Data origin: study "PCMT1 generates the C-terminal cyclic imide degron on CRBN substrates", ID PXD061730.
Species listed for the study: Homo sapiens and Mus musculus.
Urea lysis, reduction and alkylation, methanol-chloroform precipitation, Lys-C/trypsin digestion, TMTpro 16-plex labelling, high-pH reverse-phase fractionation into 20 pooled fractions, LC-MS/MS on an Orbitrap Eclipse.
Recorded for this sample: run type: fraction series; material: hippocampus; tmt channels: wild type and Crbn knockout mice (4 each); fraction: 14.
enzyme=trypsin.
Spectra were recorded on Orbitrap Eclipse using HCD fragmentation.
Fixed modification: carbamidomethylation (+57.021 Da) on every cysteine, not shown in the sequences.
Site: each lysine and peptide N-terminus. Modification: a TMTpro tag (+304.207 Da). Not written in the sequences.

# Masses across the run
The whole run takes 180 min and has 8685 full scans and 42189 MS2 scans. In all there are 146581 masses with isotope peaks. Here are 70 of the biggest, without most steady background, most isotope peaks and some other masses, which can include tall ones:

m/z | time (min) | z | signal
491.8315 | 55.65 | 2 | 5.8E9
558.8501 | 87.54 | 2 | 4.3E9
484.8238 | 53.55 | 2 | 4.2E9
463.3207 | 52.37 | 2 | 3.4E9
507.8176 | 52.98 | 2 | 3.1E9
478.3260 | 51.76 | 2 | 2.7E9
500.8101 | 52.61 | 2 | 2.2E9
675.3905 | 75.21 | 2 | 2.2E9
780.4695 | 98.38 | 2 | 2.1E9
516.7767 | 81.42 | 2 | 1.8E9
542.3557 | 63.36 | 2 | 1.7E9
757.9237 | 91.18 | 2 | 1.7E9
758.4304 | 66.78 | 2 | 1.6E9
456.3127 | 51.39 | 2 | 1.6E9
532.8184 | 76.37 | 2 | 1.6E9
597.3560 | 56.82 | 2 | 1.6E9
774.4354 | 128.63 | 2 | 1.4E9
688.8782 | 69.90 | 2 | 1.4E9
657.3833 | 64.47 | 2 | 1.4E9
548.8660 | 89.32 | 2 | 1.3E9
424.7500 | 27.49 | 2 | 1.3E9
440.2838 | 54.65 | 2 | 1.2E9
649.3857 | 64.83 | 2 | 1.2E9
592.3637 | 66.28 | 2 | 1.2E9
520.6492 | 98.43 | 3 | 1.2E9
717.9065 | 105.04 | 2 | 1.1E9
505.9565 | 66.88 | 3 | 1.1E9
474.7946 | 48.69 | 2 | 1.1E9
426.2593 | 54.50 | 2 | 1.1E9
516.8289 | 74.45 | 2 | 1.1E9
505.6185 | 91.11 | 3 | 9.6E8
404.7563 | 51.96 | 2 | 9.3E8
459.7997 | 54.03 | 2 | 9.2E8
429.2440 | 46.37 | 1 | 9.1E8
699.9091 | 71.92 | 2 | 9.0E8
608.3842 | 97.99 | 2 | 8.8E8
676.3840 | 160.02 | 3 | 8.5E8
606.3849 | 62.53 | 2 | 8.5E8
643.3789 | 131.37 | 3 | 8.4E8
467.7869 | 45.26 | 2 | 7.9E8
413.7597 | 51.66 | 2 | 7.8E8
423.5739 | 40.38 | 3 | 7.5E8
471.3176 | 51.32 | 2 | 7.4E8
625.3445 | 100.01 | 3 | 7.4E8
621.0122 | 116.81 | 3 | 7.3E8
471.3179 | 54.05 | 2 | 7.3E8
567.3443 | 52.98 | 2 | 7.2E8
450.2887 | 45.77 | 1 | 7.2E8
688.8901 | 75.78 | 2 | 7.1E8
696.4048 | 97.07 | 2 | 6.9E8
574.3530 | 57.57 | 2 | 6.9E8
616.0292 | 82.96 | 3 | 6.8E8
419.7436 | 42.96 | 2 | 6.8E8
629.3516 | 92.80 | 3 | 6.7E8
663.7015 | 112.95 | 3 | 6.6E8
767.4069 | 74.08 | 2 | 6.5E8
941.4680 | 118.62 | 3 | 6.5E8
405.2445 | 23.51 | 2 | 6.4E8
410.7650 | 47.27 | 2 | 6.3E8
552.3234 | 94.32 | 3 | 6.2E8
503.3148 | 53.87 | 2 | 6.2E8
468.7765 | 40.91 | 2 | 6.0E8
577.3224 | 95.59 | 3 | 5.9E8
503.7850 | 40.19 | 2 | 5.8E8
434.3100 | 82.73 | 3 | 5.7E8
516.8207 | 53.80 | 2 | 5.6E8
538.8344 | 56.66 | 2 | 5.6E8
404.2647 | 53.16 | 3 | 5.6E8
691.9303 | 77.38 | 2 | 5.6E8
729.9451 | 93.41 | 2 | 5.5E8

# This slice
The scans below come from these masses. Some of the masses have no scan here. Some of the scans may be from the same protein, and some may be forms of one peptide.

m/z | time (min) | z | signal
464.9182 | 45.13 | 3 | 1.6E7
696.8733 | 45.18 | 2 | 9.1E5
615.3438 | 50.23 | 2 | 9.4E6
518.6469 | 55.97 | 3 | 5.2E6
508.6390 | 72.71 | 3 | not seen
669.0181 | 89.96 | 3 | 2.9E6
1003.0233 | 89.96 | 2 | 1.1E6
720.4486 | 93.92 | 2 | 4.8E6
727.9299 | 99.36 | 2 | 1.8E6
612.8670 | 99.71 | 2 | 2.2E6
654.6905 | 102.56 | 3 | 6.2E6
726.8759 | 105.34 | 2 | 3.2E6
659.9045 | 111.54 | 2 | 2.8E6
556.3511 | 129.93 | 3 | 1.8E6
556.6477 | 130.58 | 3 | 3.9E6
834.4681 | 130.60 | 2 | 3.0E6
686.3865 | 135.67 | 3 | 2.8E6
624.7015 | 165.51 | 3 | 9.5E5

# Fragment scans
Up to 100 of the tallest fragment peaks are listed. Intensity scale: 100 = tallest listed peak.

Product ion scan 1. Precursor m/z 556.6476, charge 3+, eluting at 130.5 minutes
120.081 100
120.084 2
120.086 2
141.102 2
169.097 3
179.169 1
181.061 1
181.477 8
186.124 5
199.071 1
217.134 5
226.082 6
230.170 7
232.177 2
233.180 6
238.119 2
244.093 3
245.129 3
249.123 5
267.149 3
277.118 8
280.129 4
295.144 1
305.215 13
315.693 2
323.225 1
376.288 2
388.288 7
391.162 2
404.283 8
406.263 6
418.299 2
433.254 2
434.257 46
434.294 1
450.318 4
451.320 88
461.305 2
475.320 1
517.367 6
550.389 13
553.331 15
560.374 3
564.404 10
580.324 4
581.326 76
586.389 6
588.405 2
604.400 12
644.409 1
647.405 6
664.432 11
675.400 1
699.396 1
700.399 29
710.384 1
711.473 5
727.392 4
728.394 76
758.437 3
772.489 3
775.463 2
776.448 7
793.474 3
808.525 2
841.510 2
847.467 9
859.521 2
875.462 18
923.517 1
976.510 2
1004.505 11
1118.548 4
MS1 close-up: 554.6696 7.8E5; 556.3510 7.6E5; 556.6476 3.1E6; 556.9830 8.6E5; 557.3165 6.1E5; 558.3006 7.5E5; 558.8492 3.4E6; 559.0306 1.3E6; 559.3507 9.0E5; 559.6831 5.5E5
Peak annotations: 451.320 y1+, 550.389 y2+, 664.432 y3+, 793.474 y4+, 434.257 b1+, 581.326 b2+, 728.394 b3+, 875.462 b4+, 1004.505 b5+, 1118.548 b6+, 434.294 y1-NH3+, 647.405 y3-NH3+, 775.463 y4-H2O+, 776.448 y4-NH3+, 923.517 y5-NH3+, 710.384 b3-H2O+, 406.263 a1+, 553.331 a2+, 700.399 a3+, 847.467 a4+, 976.510 a5+, 226.082 int(EN-H2O), 244.093 int(EN), 249.123 int(FE-CO), 267.149 int(FF-CO), 277.118 int(FE), 295.144 int(FF), 391.162 int(FEN), 120.081 immonium F, 305.215 whole tag
Peptide matches:
#1 EFFFENVK 0.99
Source protein: Inositol polyphosphate 5-phosphatase OCRL (Ocrl, Q6NVF0)
Looks chimeric with: VLSPASPFLK [z=3] - 517.367 b2+, 564.404 y2+, 604.400 b3+, 711.473 y3+, 772.489 b5+, 808.525 y4+, 859.521 b6+

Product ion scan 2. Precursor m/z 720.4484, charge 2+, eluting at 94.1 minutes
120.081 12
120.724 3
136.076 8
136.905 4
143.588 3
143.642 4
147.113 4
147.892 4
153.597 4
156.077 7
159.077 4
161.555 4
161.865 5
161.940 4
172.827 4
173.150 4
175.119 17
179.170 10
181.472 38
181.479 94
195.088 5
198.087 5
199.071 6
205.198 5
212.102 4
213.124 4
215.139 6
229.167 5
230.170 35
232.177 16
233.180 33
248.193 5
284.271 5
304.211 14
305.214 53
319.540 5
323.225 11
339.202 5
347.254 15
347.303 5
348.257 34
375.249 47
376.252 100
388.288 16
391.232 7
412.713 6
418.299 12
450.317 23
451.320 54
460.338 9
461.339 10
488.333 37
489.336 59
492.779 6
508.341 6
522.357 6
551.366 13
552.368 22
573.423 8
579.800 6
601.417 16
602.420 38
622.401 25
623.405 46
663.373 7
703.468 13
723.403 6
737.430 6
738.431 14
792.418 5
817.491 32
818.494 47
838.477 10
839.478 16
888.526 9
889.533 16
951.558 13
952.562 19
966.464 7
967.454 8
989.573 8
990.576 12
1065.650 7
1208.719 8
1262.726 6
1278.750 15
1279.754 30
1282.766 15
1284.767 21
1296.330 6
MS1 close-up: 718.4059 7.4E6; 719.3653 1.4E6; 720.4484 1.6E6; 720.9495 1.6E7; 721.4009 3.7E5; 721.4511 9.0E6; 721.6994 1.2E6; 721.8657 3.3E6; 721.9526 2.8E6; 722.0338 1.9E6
Peak annotations: nothing assigned
Peptide matches: no confident match

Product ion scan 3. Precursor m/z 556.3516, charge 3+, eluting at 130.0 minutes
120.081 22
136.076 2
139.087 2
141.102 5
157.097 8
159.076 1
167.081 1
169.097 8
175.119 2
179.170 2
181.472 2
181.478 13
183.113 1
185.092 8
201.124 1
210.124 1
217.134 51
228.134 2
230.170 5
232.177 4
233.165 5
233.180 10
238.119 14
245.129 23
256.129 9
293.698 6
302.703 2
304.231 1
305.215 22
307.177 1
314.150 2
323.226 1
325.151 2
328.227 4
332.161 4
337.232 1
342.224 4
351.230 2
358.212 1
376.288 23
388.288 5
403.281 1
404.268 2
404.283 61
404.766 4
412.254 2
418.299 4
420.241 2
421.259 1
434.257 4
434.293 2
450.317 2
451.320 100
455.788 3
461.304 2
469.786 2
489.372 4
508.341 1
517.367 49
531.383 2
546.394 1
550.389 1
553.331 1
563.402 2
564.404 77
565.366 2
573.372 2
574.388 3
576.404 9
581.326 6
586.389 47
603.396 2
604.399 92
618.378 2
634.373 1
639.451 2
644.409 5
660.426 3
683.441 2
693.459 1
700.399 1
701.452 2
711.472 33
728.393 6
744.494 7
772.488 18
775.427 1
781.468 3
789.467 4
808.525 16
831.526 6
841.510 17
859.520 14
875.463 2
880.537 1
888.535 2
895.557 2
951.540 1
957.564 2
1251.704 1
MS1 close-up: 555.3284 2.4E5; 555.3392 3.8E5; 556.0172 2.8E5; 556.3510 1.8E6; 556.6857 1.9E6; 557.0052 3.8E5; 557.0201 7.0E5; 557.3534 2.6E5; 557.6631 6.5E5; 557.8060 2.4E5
Peak annotations: 451.320 y1+, 564.404 y2+, 711.472 y3+, 808.525 y4+, 404.766 y4++, 895.557 y5+, 404.283 b1+, 517.367 b2+, 604.399 b3+, 701.452 b4+, 772.488 b5+, 859.520 b6+, 434.293 y1-NH3+, 546.394 y2-H2O+, 693.459 y3-H2O+, 586.389 b3-H2O+, 683.441 b4-H2O+, 841.510 b6-H2O+, 376.288 a1+, 489.372 a2+, 576.404 a3+, 744.494 a5+, 831.526 a6+, 141.102 int(PA-CO), 157.097 int(SP-CO), 159.076 int(AS), 167.081 int(SP-H2O), 169.097 int(PA), 183.113 int(LS-H2O), 185.092 int(SP), 201.124 int(LS), 217.134 int(PF-CO), 238.119 int(SPA-H2O), 245.129 int(PF), 256.129 int(SPA), 314.150 int(SPF-H2O), 332.161 int(SPF), 358.212 int(PFL), 120.081 immonium F, 305.215 whole tag
Peptide matches:
#1 VLSPASPFLK 0.99
Source protein: Cadherin-15 (Cdh15, P33146)

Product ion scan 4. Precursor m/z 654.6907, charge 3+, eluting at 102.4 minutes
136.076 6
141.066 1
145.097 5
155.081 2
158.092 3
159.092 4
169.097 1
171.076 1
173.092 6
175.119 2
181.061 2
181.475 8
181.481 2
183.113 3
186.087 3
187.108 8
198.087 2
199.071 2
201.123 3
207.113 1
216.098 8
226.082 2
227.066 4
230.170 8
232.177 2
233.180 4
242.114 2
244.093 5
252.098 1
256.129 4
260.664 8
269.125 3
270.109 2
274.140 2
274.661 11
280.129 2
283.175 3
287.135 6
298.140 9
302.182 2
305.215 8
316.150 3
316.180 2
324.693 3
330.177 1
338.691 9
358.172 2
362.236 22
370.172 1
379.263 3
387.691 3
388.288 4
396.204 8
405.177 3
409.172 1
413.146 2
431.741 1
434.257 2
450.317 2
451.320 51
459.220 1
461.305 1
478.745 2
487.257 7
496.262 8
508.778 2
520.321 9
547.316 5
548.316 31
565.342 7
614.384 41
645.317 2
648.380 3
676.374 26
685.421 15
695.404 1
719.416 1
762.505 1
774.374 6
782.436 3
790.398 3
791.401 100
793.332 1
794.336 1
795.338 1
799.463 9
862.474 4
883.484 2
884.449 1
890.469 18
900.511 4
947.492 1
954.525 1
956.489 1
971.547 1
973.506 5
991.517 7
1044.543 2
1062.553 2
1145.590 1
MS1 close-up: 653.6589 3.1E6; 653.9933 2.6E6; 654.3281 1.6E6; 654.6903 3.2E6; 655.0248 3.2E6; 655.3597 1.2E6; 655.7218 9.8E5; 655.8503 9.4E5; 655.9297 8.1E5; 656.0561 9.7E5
Peak annotations: 451.320 y1+, 614.384 y2+, 685.421 y3+, 799.463 y4+, 900.511 y5+, 971.547 y6+, 362.236 b1+, 548.316 b2+, 676.374 b3+, 791.401 b4+, 890.469 b5+, 991.517 b6+, 1062.553 b7+, 782.436 y4-NH3+, 883.484 y5-NH3+, 954.525 y6-NH3+, 774.374 b4-NH3+, 973.506 b6-H2O+, 1044.543 b7-H2O+, 1145.590 b8-H2O+, 520.321 a2+, 648.380 a3+, 862.474 a5+, 145.097 int(TA-CO), 155.081 int(TA-H2O), 158.092 int(NA-CO), 173.092 int(TA), 183.113 int(VT-H2O), 186.087 int(NA), 198.087 int(TN-H2O), 201.123 int(VT), 216.098 int(TN), 244.093 int(QD), 256.129 int(TAT-H2O), 269.125 int(ATN-H2O), 274.140 int(TAT), 287.135 int(ATN), 298.140 int(DVT-H2O), 316.150 int(DVT), 358.172 int(ATNA), 136.076 immonium Y, 159.092 immonium W, 305.215 whole tag
Peptide matches:
#1 GWQDVTATNAYK 0.99
Source protein: Isoform 3 of Tumor protein D52 (Tpd52, Q62393-3) (or a close relative)

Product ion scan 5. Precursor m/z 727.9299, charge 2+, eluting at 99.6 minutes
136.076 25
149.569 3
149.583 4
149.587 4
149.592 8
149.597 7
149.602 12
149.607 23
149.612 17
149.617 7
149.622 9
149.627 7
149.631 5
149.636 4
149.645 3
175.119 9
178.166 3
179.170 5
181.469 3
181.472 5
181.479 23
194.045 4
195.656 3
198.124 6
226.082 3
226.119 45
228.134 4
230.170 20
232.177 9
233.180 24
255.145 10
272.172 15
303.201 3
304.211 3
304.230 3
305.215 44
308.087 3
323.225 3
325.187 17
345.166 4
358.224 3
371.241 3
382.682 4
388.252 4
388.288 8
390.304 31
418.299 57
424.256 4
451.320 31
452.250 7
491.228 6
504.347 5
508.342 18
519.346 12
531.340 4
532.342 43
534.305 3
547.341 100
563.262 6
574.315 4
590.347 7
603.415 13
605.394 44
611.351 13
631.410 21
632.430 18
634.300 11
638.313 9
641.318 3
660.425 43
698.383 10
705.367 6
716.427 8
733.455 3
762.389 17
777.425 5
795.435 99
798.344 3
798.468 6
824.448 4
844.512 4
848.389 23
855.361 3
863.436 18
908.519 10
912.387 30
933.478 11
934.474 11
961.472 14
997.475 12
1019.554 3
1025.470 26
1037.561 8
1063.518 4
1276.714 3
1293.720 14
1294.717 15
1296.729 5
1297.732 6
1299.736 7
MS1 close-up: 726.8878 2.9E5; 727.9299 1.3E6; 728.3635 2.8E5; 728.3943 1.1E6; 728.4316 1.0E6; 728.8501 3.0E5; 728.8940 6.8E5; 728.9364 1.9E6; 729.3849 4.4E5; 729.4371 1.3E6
Peak annotations: 451.320 y1+, 611.351 y2+, 698.383 y3+, 795.435 y4+, 908.519 y5+, 1037.561 y6+, 418.299 b1+, 547.341 b2+, 660.425 b3+, 844.512 b5+, 777.425 y4-H2O+, 1019.554 y6-H2O+, 390.304 a1+, 519.346 a2+, 632.430 a3+, 305.215 whole tag
Peptide matches:
#1 IEIPSCK 0.99
Source protein: Structural maintenance of chromosomes flexible hinge domain-containing protein 1 (Smchd1, Q6P5D8)

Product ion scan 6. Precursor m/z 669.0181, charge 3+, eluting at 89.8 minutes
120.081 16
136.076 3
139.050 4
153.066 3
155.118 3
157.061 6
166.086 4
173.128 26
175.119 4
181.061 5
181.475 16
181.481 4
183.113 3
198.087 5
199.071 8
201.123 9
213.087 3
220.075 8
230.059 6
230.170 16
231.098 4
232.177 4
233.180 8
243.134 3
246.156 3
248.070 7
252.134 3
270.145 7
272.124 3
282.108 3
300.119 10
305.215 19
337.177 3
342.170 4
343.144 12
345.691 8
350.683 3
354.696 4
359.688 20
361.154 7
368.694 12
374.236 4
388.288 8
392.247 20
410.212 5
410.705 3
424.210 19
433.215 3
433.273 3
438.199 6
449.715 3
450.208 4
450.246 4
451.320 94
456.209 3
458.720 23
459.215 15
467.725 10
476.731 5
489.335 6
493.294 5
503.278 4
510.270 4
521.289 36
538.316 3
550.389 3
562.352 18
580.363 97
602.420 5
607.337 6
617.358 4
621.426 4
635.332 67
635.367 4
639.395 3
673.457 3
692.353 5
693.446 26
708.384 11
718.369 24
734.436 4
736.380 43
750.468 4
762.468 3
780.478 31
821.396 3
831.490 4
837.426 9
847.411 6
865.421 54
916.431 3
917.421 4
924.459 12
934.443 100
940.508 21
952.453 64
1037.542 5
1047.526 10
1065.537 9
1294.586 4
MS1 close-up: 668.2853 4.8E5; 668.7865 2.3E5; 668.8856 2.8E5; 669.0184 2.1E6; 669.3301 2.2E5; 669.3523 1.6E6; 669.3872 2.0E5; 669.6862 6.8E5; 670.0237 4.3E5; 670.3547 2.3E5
Peak annotations: 451.320 y1+, 580.363 y2+, 693.446 y3+, 780.478 y4+, 940.508 y5+, 392.247 b1+, 521.289 b2+, 635.332 b3+, 736.380 b4+, 865.421 b5+, 952.453 b6+, 1065.537 b7+, 562.352 y2-H2O+, 762.468 y4-H2O+, 503.278 b2-H2O+, 718.369 b4-H2O+, 847.411 b5-H2O+, 934.443 b6-H2O+, 1047.526 b7-H2O+, 1294.586 b9-H2O+, 493.294 a2+, 607.337 a3+, 708.384 a4+, 837.426 a5+, 924.459 a6+, 1037.542 a7+, 173.128 int(SI-CO), 183.113 int(SI-H2O), 201.123 int(SI), 213.087 int(TE-H2O), 220.075 int(CS-CO), 230.059 int(CS-H2O), 231.098 int(TE), 243.134 int(LE), 248.070 int(CS), 343.144 int(SIC-H2O), 361.154 int(SIC), 305.215 whole tag
Peptide matches:
#1 SENTESICSLEK 0.99
Source protein: UPF3 regulator of nonsense transcripts homolog B (yeast) (Upf3b, Q3ULL6)

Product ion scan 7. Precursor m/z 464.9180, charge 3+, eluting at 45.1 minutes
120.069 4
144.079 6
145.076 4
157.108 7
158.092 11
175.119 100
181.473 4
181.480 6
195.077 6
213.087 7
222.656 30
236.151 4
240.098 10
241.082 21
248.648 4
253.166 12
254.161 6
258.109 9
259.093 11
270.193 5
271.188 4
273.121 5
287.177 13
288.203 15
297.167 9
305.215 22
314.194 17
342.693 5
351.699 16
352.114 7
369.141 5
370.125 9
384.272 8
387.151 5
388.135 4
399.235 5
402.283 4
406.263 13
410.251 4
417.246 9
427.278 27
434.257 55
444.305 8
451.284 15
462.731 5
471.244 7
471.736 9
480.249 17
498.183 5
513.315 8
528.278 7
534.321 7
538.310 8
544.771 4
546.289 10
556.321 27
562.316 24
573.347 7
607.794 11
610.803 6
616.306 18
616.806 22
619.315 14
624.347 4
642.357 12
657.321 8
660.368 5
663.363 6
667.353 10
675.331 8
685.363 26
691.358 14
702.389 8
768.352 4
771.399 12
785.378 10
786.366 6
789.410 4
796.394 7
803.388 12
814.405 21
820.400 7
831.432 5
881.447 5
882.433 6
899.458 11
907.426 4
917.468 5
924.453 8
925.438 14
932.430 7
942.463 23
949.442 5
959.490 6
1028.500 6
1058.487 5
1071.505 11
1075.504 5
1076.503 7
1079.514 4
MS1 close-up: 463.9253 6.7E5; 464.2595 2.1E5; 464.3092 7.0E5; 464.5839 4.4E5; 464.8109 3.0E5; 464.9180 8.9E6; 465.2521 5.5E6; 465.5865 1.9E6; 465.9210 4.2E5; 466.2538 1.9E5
Peak annotations: 175.119 y1+, 444.305 y3+, 222.656 y3++, 573.347 y4+, 287.177 y4++, 702.389 y5+, 351.699 y5++, 831.432 y6+, 959.490 y7+, 480.249 y7++, 434.257 b1+, 562.316 b2+, 691.358 b3+, 820.400 b4+, 949.442 b5+, 157.108 y1-H2O+, 158.092 y1-NH3+, 314.194 y2-NH3+, 427.278 y3-NH3+, 556.321 y4-NH3+, 685.363 y5-NH3+, 342.693 y5-H2O++, 814.405 y6-NH3+, 942.463 y7-NH3+, 471.244 y7-H2O++, 471.736 y7-NH3++, 406.263 a1+, 534.321 a2+, 663.363 a3+, 240.098 int(QE-H2O), 241.082 int(EE-H2O), 258.109 int(QE), 259.093 int(EE), 270.193 int(LR), 369.141 int(QEE-H2O), 370.125 int(EEE-H2O), 387.151 int(QEE), 388.135 int(EEE), 399.235 int(ELR), 528.278 int(EELR), 305.215 whole tag
Peptide matches:
#1 EQEEELRR 0.85

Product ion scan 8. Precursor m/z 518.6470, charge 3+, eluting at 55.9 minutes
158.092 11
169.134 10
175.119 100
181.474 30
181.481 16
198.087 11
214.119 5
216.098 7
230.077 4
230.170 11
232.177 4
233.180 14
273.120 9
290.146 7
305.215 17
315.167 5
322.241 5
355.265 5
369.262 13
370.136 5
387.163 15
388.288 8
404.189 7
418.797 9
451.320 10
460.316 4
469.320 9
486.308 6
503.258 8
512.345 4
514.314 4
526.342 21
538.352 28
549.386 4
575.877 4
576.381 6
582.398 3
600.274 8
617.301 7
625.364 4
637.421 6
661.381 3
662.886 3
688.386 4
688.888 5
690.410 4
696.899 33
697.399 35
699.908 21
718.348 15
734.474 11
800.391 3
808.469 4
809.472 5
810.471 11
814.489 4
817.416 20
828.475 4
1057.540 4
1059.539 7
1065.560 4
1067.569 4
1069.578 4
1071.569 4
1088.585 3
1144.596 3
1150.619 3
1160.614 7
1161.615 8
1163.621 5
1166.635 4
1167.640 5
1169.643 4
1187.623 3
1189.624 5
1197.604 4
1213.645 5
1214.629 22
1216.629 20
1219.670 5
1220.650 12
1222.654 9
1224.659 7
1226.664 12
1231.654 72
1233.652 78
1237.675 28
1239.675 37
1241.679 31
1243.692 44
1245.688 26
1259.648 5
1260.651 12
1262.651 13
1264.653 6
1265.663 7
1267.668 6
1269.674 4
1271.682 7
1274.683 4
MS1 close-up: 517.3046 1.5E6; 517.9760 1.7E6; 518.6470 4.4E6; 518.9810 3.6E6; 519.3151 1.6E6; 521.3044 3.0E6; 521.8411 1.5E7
Peak annotations: 175.119 y1+, 290.146 y2+, 404.189 y3+, 503.258 y4+, 617.301 y5+, 718.348 y6+, 817.416 y7+, 369.262 b1++, 418.797 b2++, 469.320 b3++, 526.342 b4++, 575.877 b5++, 690.410 b7++, 158.092 y1-NH3+, 273.120 y2-NH3+, 387.163 y3-NH3+, 600.274 y5-NH3+, 800.391 y7-NH3+, 460.316 b3-H2O++, 315.167 int(VTN), 305.215 whole tag
Peptide matches:
#1 KVTNVNDR 0.99
Source protein: WAS/WASL-interacting protein family member 2 (Wipf2, Q6PEV3)

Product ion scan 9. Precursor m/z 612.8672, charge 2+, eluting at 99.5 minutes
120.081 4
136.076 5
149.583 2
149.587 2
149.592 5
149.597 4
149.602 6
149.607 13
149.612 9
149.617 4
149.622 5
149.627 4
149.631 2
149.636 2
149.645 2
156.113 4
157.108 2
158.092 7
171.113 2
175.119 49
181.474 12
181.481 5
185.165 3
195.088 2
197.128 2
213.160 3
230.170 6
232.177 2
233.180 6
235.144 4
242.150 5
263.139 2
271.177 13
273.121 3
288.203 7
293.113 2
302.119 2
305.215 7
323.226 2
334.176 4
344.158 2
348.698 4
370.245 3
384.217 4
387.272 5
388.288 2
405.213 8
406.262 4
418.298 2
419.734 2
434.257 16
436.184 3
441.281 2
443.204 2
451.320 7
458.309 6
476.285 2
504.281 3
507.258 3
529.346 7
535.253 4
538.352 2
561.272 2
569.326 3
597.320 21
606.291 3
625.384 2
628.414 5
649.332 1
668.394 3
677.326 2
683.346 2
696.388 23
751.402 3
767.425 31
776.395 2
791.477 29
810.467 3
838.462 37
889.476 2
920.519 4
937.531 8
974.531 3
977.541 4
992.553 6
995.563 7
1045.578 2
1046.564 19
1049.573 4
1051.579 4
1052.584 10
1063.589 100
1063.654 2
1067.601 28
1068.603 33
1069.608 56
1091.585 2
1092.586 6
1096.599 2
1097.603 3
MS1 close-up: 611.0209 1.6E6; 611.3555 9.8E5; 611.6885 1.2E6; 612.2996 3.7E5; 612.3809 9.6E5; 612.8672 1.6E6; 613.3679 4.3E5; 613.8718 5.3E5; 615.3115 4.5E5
Peak annotations: 175.119 y1+, 288.203 y2+, 387.272 y3+, 458.309 y4+, 529.346 y5+, 628.414 y6+, 791.477 y7+, 434.257 b1+, 597.320 b2+, 696.388 b3+, 767.425 b4+, 838.462 b5+, 937.531 b6+, 157.108 y1-H2O+, 158.092 y1-NH3+, 271.177 y2-NH3+, 370.245 y3-NH3+, 441.281 y4-NH3+, 406.262 a1+, 569.326 a2+, 668.394 a3+, 810.467 a5+, 242.150 int(VAA), 334.176 int(YVA), 405.213 int(YVAA), 136.076 immonium Y, 305.215 whole tag
Peptide matches:
#1 EYVAAVLR 0.99
Source protein: Vacuolar protein sorting-associated protein 11 homolog (Vps11, Q91W86)

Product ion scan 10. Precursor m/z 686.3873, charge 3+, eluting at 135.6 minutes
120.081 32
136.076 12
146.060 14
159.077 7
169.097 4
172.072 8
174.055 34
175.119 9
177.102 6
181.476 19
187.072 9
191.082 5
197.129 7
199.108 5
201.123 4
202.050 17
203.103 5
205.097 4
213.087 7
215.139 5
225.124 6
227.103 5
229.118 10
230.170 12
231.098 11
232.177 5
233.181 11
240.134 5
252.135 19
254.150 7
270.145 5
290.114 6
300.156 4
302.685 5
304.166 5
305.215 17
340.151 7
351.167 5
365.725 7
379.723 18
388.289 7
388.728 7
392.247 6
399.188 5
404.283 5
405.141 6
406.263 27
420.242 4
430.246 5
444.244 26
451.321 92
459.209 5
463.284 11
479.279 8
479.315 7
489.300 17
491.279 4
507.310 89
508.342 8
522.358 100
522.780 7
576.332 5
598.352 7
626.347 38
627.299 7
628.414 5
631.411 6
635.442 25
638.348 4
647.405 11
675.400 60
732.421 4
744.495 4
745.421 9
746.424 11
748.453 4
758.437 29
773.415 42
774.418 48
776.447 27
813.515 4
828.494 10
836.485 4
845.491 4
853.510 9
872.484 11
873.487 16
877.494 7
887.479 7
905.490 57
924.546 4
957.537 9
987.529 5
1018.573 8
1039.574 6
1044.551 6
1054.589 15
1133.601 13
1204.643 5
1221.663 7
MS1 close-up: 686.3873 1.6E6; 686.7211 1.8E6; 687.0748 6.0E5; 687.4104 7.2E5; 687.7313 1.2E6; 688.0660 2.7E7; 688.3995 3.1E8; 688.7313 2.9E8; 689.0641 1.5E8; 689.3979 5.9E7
Peak annotations: 451.321 y1+, 522.358 y2+, 635.442 y3+, 853.510 y4+, 924.546 y5+, 1039.574 y6+, 406.263 b1+, 507.310 b2+, 675.400 b4+, 776.447 b5+, 905.490 b6+, 1018.573 b7+, 1133.601 b8+, 1204.643 b9+, 836.485 y4-NH3+, 489.300 b2-H2O+, 758.437 b5-H2O+, 887.479 b6-H2O+, 479.315 a2+, 647.405 a4+, 748.453 a5+, 877.494 a6+, 159.077 int(DA-CO), 169.097 int(PA), 187.072 int(DA), 199.108 int(TP), 201.123 int(LD-CO), 203.103 int(TE-CO), 213.087 int(TE-H2O), 229.118 int(LD), 231.098 int(TE), 252.135 int(TPA-H2O), 270.145 int(TPA), 290.114 int(AW[+31.9898]), 300.156 int(LDA), 399.188 int(PATE), 405.141 int(DAW[+31.9898]), 459.209 int(TELD), 627.299 int(PATELD), 305.215 whole tag
Peptide matches:
#1 TTPATELDAW[+31.9898]LAK 0.90
Source protein: UPF0696 protein C11orf68 homolog (Bles03, Q8VD62) (or a close relative)

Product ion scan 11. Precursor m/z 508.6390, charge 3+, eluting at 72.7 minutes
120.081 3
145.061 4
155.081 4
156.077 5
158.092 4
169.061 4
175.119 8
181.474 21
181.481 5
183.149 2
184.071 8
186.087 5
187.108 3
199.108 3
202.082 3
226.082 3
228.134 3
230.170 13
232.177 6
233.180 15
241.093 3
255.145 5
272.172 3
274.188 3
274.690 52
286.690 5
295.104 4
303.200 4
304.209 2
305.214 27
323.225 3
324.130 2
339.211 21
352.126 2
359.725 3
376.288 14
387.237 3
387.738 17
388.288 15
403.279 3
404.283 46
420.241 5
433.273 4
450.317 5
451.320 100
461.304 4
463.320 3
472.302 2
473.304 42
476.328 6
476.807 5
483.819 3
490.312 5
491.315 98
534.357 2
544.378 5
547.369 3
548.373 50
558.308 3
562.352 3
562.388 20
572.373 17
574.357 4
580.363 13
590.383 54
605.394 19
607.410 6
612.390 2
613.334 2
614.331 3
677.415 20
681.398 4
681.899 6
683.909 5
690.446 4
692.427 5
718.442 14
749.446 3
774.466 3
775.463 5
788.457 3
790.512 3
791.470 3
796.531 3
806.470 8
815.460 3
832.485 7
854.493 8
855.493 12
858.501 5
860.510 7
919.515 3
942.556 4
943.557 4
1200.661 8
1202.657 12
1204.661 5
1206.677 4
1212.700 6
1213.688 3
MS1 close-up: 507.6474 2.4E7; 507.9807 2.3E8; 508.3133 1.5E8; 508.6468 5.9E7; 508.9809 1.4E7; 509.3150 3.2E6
Peak annotations: 451.320 y1+, 548.373 y2+, 274.690 y2++, 605.394 y3+, 303.200 y3++, 692.427 y4+, 749.446 y5+, 806.470 y6+, 404.283 b1+, 491.315 b2+, 590.383 b3+, 718.442 b4+, 775.463 b5+, 832.485 b6+, 919.515 b7+, 788.457 y6-H2O+, 473.304 b2-H2O+, 572.373 b3-H2O+, 815.460 b6-NH3+, 376.288 a1+, 463.320 a2+, 562.388 a3+, 690.446 a4+, 145.061 int(GS), 155.081 int(GP), 158.092 int(QG-CO), 184.071 int(GGS-H2O), 186.087 int(QG), 187.108 int(SV), 202.082 int(GGS), 228.134 int(VQ), 305.214 whole tag
Peptide matches:
#1 VSVQGGSGPK 0.99
Source protein: Diacylglycerol O-acyltransferase 1 (Dgat1, Q9Z2A7)

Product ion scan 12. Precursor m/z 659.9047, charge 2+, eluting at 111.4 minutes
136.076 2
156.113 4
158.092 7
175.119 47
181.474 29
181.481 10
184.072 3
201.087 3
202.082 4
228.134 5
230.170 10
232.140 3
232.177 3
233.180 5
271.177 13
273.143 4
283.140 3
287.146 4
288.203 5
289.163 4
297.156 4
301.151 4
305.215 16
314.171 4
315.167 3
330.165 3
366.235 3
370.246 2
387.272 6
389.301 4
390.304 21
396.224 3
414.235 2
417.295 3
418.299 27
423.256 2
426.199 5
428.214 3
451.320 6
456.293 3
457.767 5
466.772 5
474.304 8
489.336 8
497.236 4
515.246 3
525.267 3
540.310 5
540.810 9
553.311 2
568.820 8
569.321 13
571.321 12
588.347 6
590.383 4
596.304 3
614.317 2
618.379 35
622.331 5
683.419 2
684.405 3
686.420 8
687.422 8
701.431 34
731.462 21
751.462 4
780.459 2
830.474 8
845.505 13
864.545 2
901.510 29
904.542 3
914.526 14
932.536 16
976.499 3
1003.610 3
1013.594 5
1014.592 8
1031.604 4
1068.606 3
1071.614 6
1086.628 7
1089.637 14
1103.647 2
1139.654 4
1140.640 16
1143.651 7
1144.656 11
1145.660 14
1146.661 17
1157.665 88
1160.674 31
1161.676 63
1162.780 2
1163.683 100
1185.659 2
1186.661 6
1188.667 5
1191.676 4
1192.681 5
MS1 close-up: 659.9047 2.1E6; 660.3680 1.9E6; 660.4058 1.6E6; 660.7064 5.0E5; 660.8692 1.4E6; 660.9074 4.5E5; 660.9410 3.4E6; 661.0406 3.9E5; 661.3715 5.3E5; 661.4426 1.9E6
Peak annotations: 175.119 y1+, 288.203 y2+, 387.272 y3+, 474.304 y4+, 588.347 y5+, 701.431 y6+, 830.474 y7+, 901.510 y8+, 418.299 b1+, 489.336 b2+, 618.379 b3+, 731.462 b4+, 845.505 b5+, 932.536 b6+, 1031.604 b7+, 158.092 y1-NH3+, 271.177 y2-NH3+, 370.246 y3-NH3+, 456.293 y4-H2O+, 571.321 y5-NH3+, 683.419 y6-H2O+, 684.405 y6-NH3+, 914.526 b6-H2O+, 1013.594 b7-H2O+, 390.304 a1+, 590.383 a3+, 904.542 a6+, 1003.610 a7+, 283.140 int(NSV-H2O), 297.156 int(LNS-H2O), 301.151 int(NSV), 314.171 int(AEL), 315.167 int(LNS), 414.235 int(LNSV), 428.214 int(AELN), 305.215 whole tag
Peptide matches:
#1 IAELNSVIR 0.99
Source protein: Janus kinase and microtubule-interacting protein 1 (Jakmip1, Q8BVL9)

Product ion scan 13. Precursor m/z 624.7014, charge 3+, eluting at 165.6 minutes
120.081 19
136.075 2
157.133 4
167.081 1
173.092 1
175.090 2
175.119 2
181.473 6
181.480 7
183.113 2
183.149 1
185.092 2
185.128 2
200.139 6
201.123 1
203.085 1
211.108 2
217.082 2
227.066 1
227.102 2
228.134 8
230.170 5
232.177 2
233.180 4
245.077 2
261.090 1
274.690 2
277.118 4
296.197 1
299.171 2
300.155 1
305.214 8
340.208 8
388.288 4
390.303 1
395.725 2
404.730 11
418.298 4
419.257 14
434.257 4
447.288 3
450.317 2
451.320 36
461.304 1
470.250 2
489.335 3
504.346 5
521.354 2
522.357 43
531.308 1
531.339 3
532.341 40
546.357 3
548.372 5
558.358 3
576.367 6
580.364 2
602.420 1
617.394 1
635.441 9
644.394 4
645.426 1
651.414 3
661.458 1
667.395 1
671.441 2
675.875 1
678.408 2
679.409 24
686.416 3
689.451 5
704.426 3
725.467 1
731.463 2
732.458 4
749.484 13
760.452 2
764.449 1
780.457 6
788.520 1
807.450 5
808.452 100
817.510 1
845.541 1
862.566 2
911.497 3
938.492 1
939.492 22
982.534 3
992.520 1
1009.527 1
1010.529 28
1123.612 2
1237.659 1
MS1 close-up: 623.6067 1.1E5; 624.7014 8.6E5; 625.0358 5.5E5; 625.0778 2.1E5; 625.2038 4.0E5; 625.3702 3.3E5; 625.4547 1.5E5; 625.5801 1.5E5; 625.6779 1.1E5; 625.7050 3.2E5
Peak annotations: 451.320 y1+, 522.357 y2+, 635.441 y3+, 749.484 y4+, 862.566 y5+, 419.257 b1+, 532.341 b2+, 679.409 b3+, 808.452 b4+, 939.492 b5+, 1010.529 b6+, 1123.612 b7+, 1237.659 b8+, 732.458 y4-NH3+, 845.541 y5-NH3+, 992.520 b6-H2O+, 504.346 a2+, 651.414 a3+, 780.457 a4+, 911.497 a5+, 982.534 a6+, 157.133 int(AI-CO), 175.090 int(MA-CO), 185.128 int(AI), 200.139 int(IN-CO), 203.085 int(MA), 228.134 int(IN), 261.090 int(EM), 277.118 int(FE), 299.171 int(AIN), 120.081 immonium F, 305.214 whole tag
Peptide matches:
#1 NLFEMAINLAK 0.99
Source protein: Vacuolar protein sorting-associated protein 11 homolog (Vps11, Q91W86)

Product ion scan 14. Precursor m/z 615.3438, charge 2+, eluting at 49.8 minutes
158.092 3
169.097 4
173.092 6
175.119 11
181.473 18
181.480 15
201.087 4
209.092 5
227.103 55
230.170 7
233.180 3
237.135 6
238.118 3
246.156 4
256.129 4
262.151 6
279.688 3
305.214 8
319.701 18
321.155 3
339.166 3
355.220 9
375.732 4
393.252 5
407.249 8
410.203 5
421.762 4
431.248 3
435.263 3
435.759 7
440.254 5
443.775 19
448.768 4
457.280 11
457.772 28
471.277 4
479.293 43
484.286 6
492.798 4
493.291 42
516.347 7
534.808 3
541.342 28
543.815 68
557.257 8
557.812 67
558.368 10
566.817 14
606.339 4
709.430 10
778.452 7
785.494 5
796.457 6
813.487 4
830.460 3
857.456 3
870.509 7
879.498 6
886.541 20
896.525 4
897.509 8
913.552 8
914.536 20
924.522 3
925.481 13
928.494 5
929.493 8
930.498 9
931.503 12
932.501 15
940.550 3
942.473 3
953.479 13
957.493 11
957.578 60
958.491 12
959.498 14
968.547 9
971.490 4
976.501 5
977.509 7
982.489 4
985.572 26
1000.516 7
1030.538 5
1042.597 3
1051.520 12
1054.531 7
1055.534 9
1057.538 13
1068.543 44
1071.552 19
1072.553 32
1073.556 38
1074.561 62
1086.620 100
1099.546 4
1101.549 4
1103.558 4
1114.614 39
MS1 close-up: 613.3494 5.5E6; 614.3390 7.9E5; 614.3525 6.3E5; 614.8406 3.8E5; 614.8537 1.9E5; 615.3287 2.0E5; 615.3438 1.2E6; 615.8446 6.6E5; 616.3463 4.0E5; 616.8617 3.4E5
Peak annotations: nothing assigned
Peptide matches: unassigned

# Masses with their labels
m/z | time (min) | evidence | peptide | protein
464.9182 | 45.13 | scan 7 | EQEEELRR | -
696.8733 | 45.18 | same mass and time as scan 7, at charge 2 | EQEEELRR | -
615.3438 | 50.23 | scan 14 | unknown | -
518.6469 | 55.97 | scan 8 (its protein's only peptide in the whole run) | KVTNVNDR | Wipf2 (rests on one peptide)
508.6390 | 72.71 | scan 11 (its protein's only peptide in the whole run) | VSVQGGSGPK | Dgat1 (rests on one peptide)
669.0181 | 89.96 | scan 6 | SENTESICSLEK | Upf3b
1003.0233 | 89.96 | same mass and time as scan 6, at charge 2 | SENTESICSLEK | Upf3b
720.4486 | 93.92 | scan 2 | unknown | -
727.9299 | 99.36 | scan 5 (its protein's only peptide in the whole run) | IEIPSCK | Smchd1 (rests on one peptide)
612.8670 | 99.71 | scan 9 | EYVAAVLR | Vps11
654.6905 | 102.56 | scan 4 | GWQDVTATNAYK | Tpd52 (or a close relative)
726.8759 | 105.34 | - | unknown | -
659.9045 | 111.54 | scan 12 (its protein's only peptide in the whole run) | IAELNSVIR | Jakmip1 (rests on one peptide)
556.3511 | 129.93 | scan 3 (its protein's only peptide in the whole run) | VLSPASPFLK | Cdh15 (rests on one peptide)
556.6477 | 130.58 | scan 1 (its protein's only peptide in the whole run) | EFFFENVK | Ocrl (rests on one peptide)
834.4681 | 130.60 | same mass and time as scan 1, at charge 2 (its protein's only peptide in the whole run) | EFFFENVK | Ocrl (rests on one peptide)
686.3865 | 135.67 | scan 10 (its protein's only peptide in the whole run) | TTPATELDAW[+31.9898]LAK | Bles03 (or a close relative) (rests on one peptide)
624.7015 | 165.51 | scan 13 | NLFEMAINLAK | Vps11

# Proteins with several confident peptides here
- Scans 9 and 13: 2 peptides of Vacuolar protein sorting-associated protein 11 homolog (Vps11, Q91W86). These scans cover residues 368-378 and 736-743 of its 941 residues.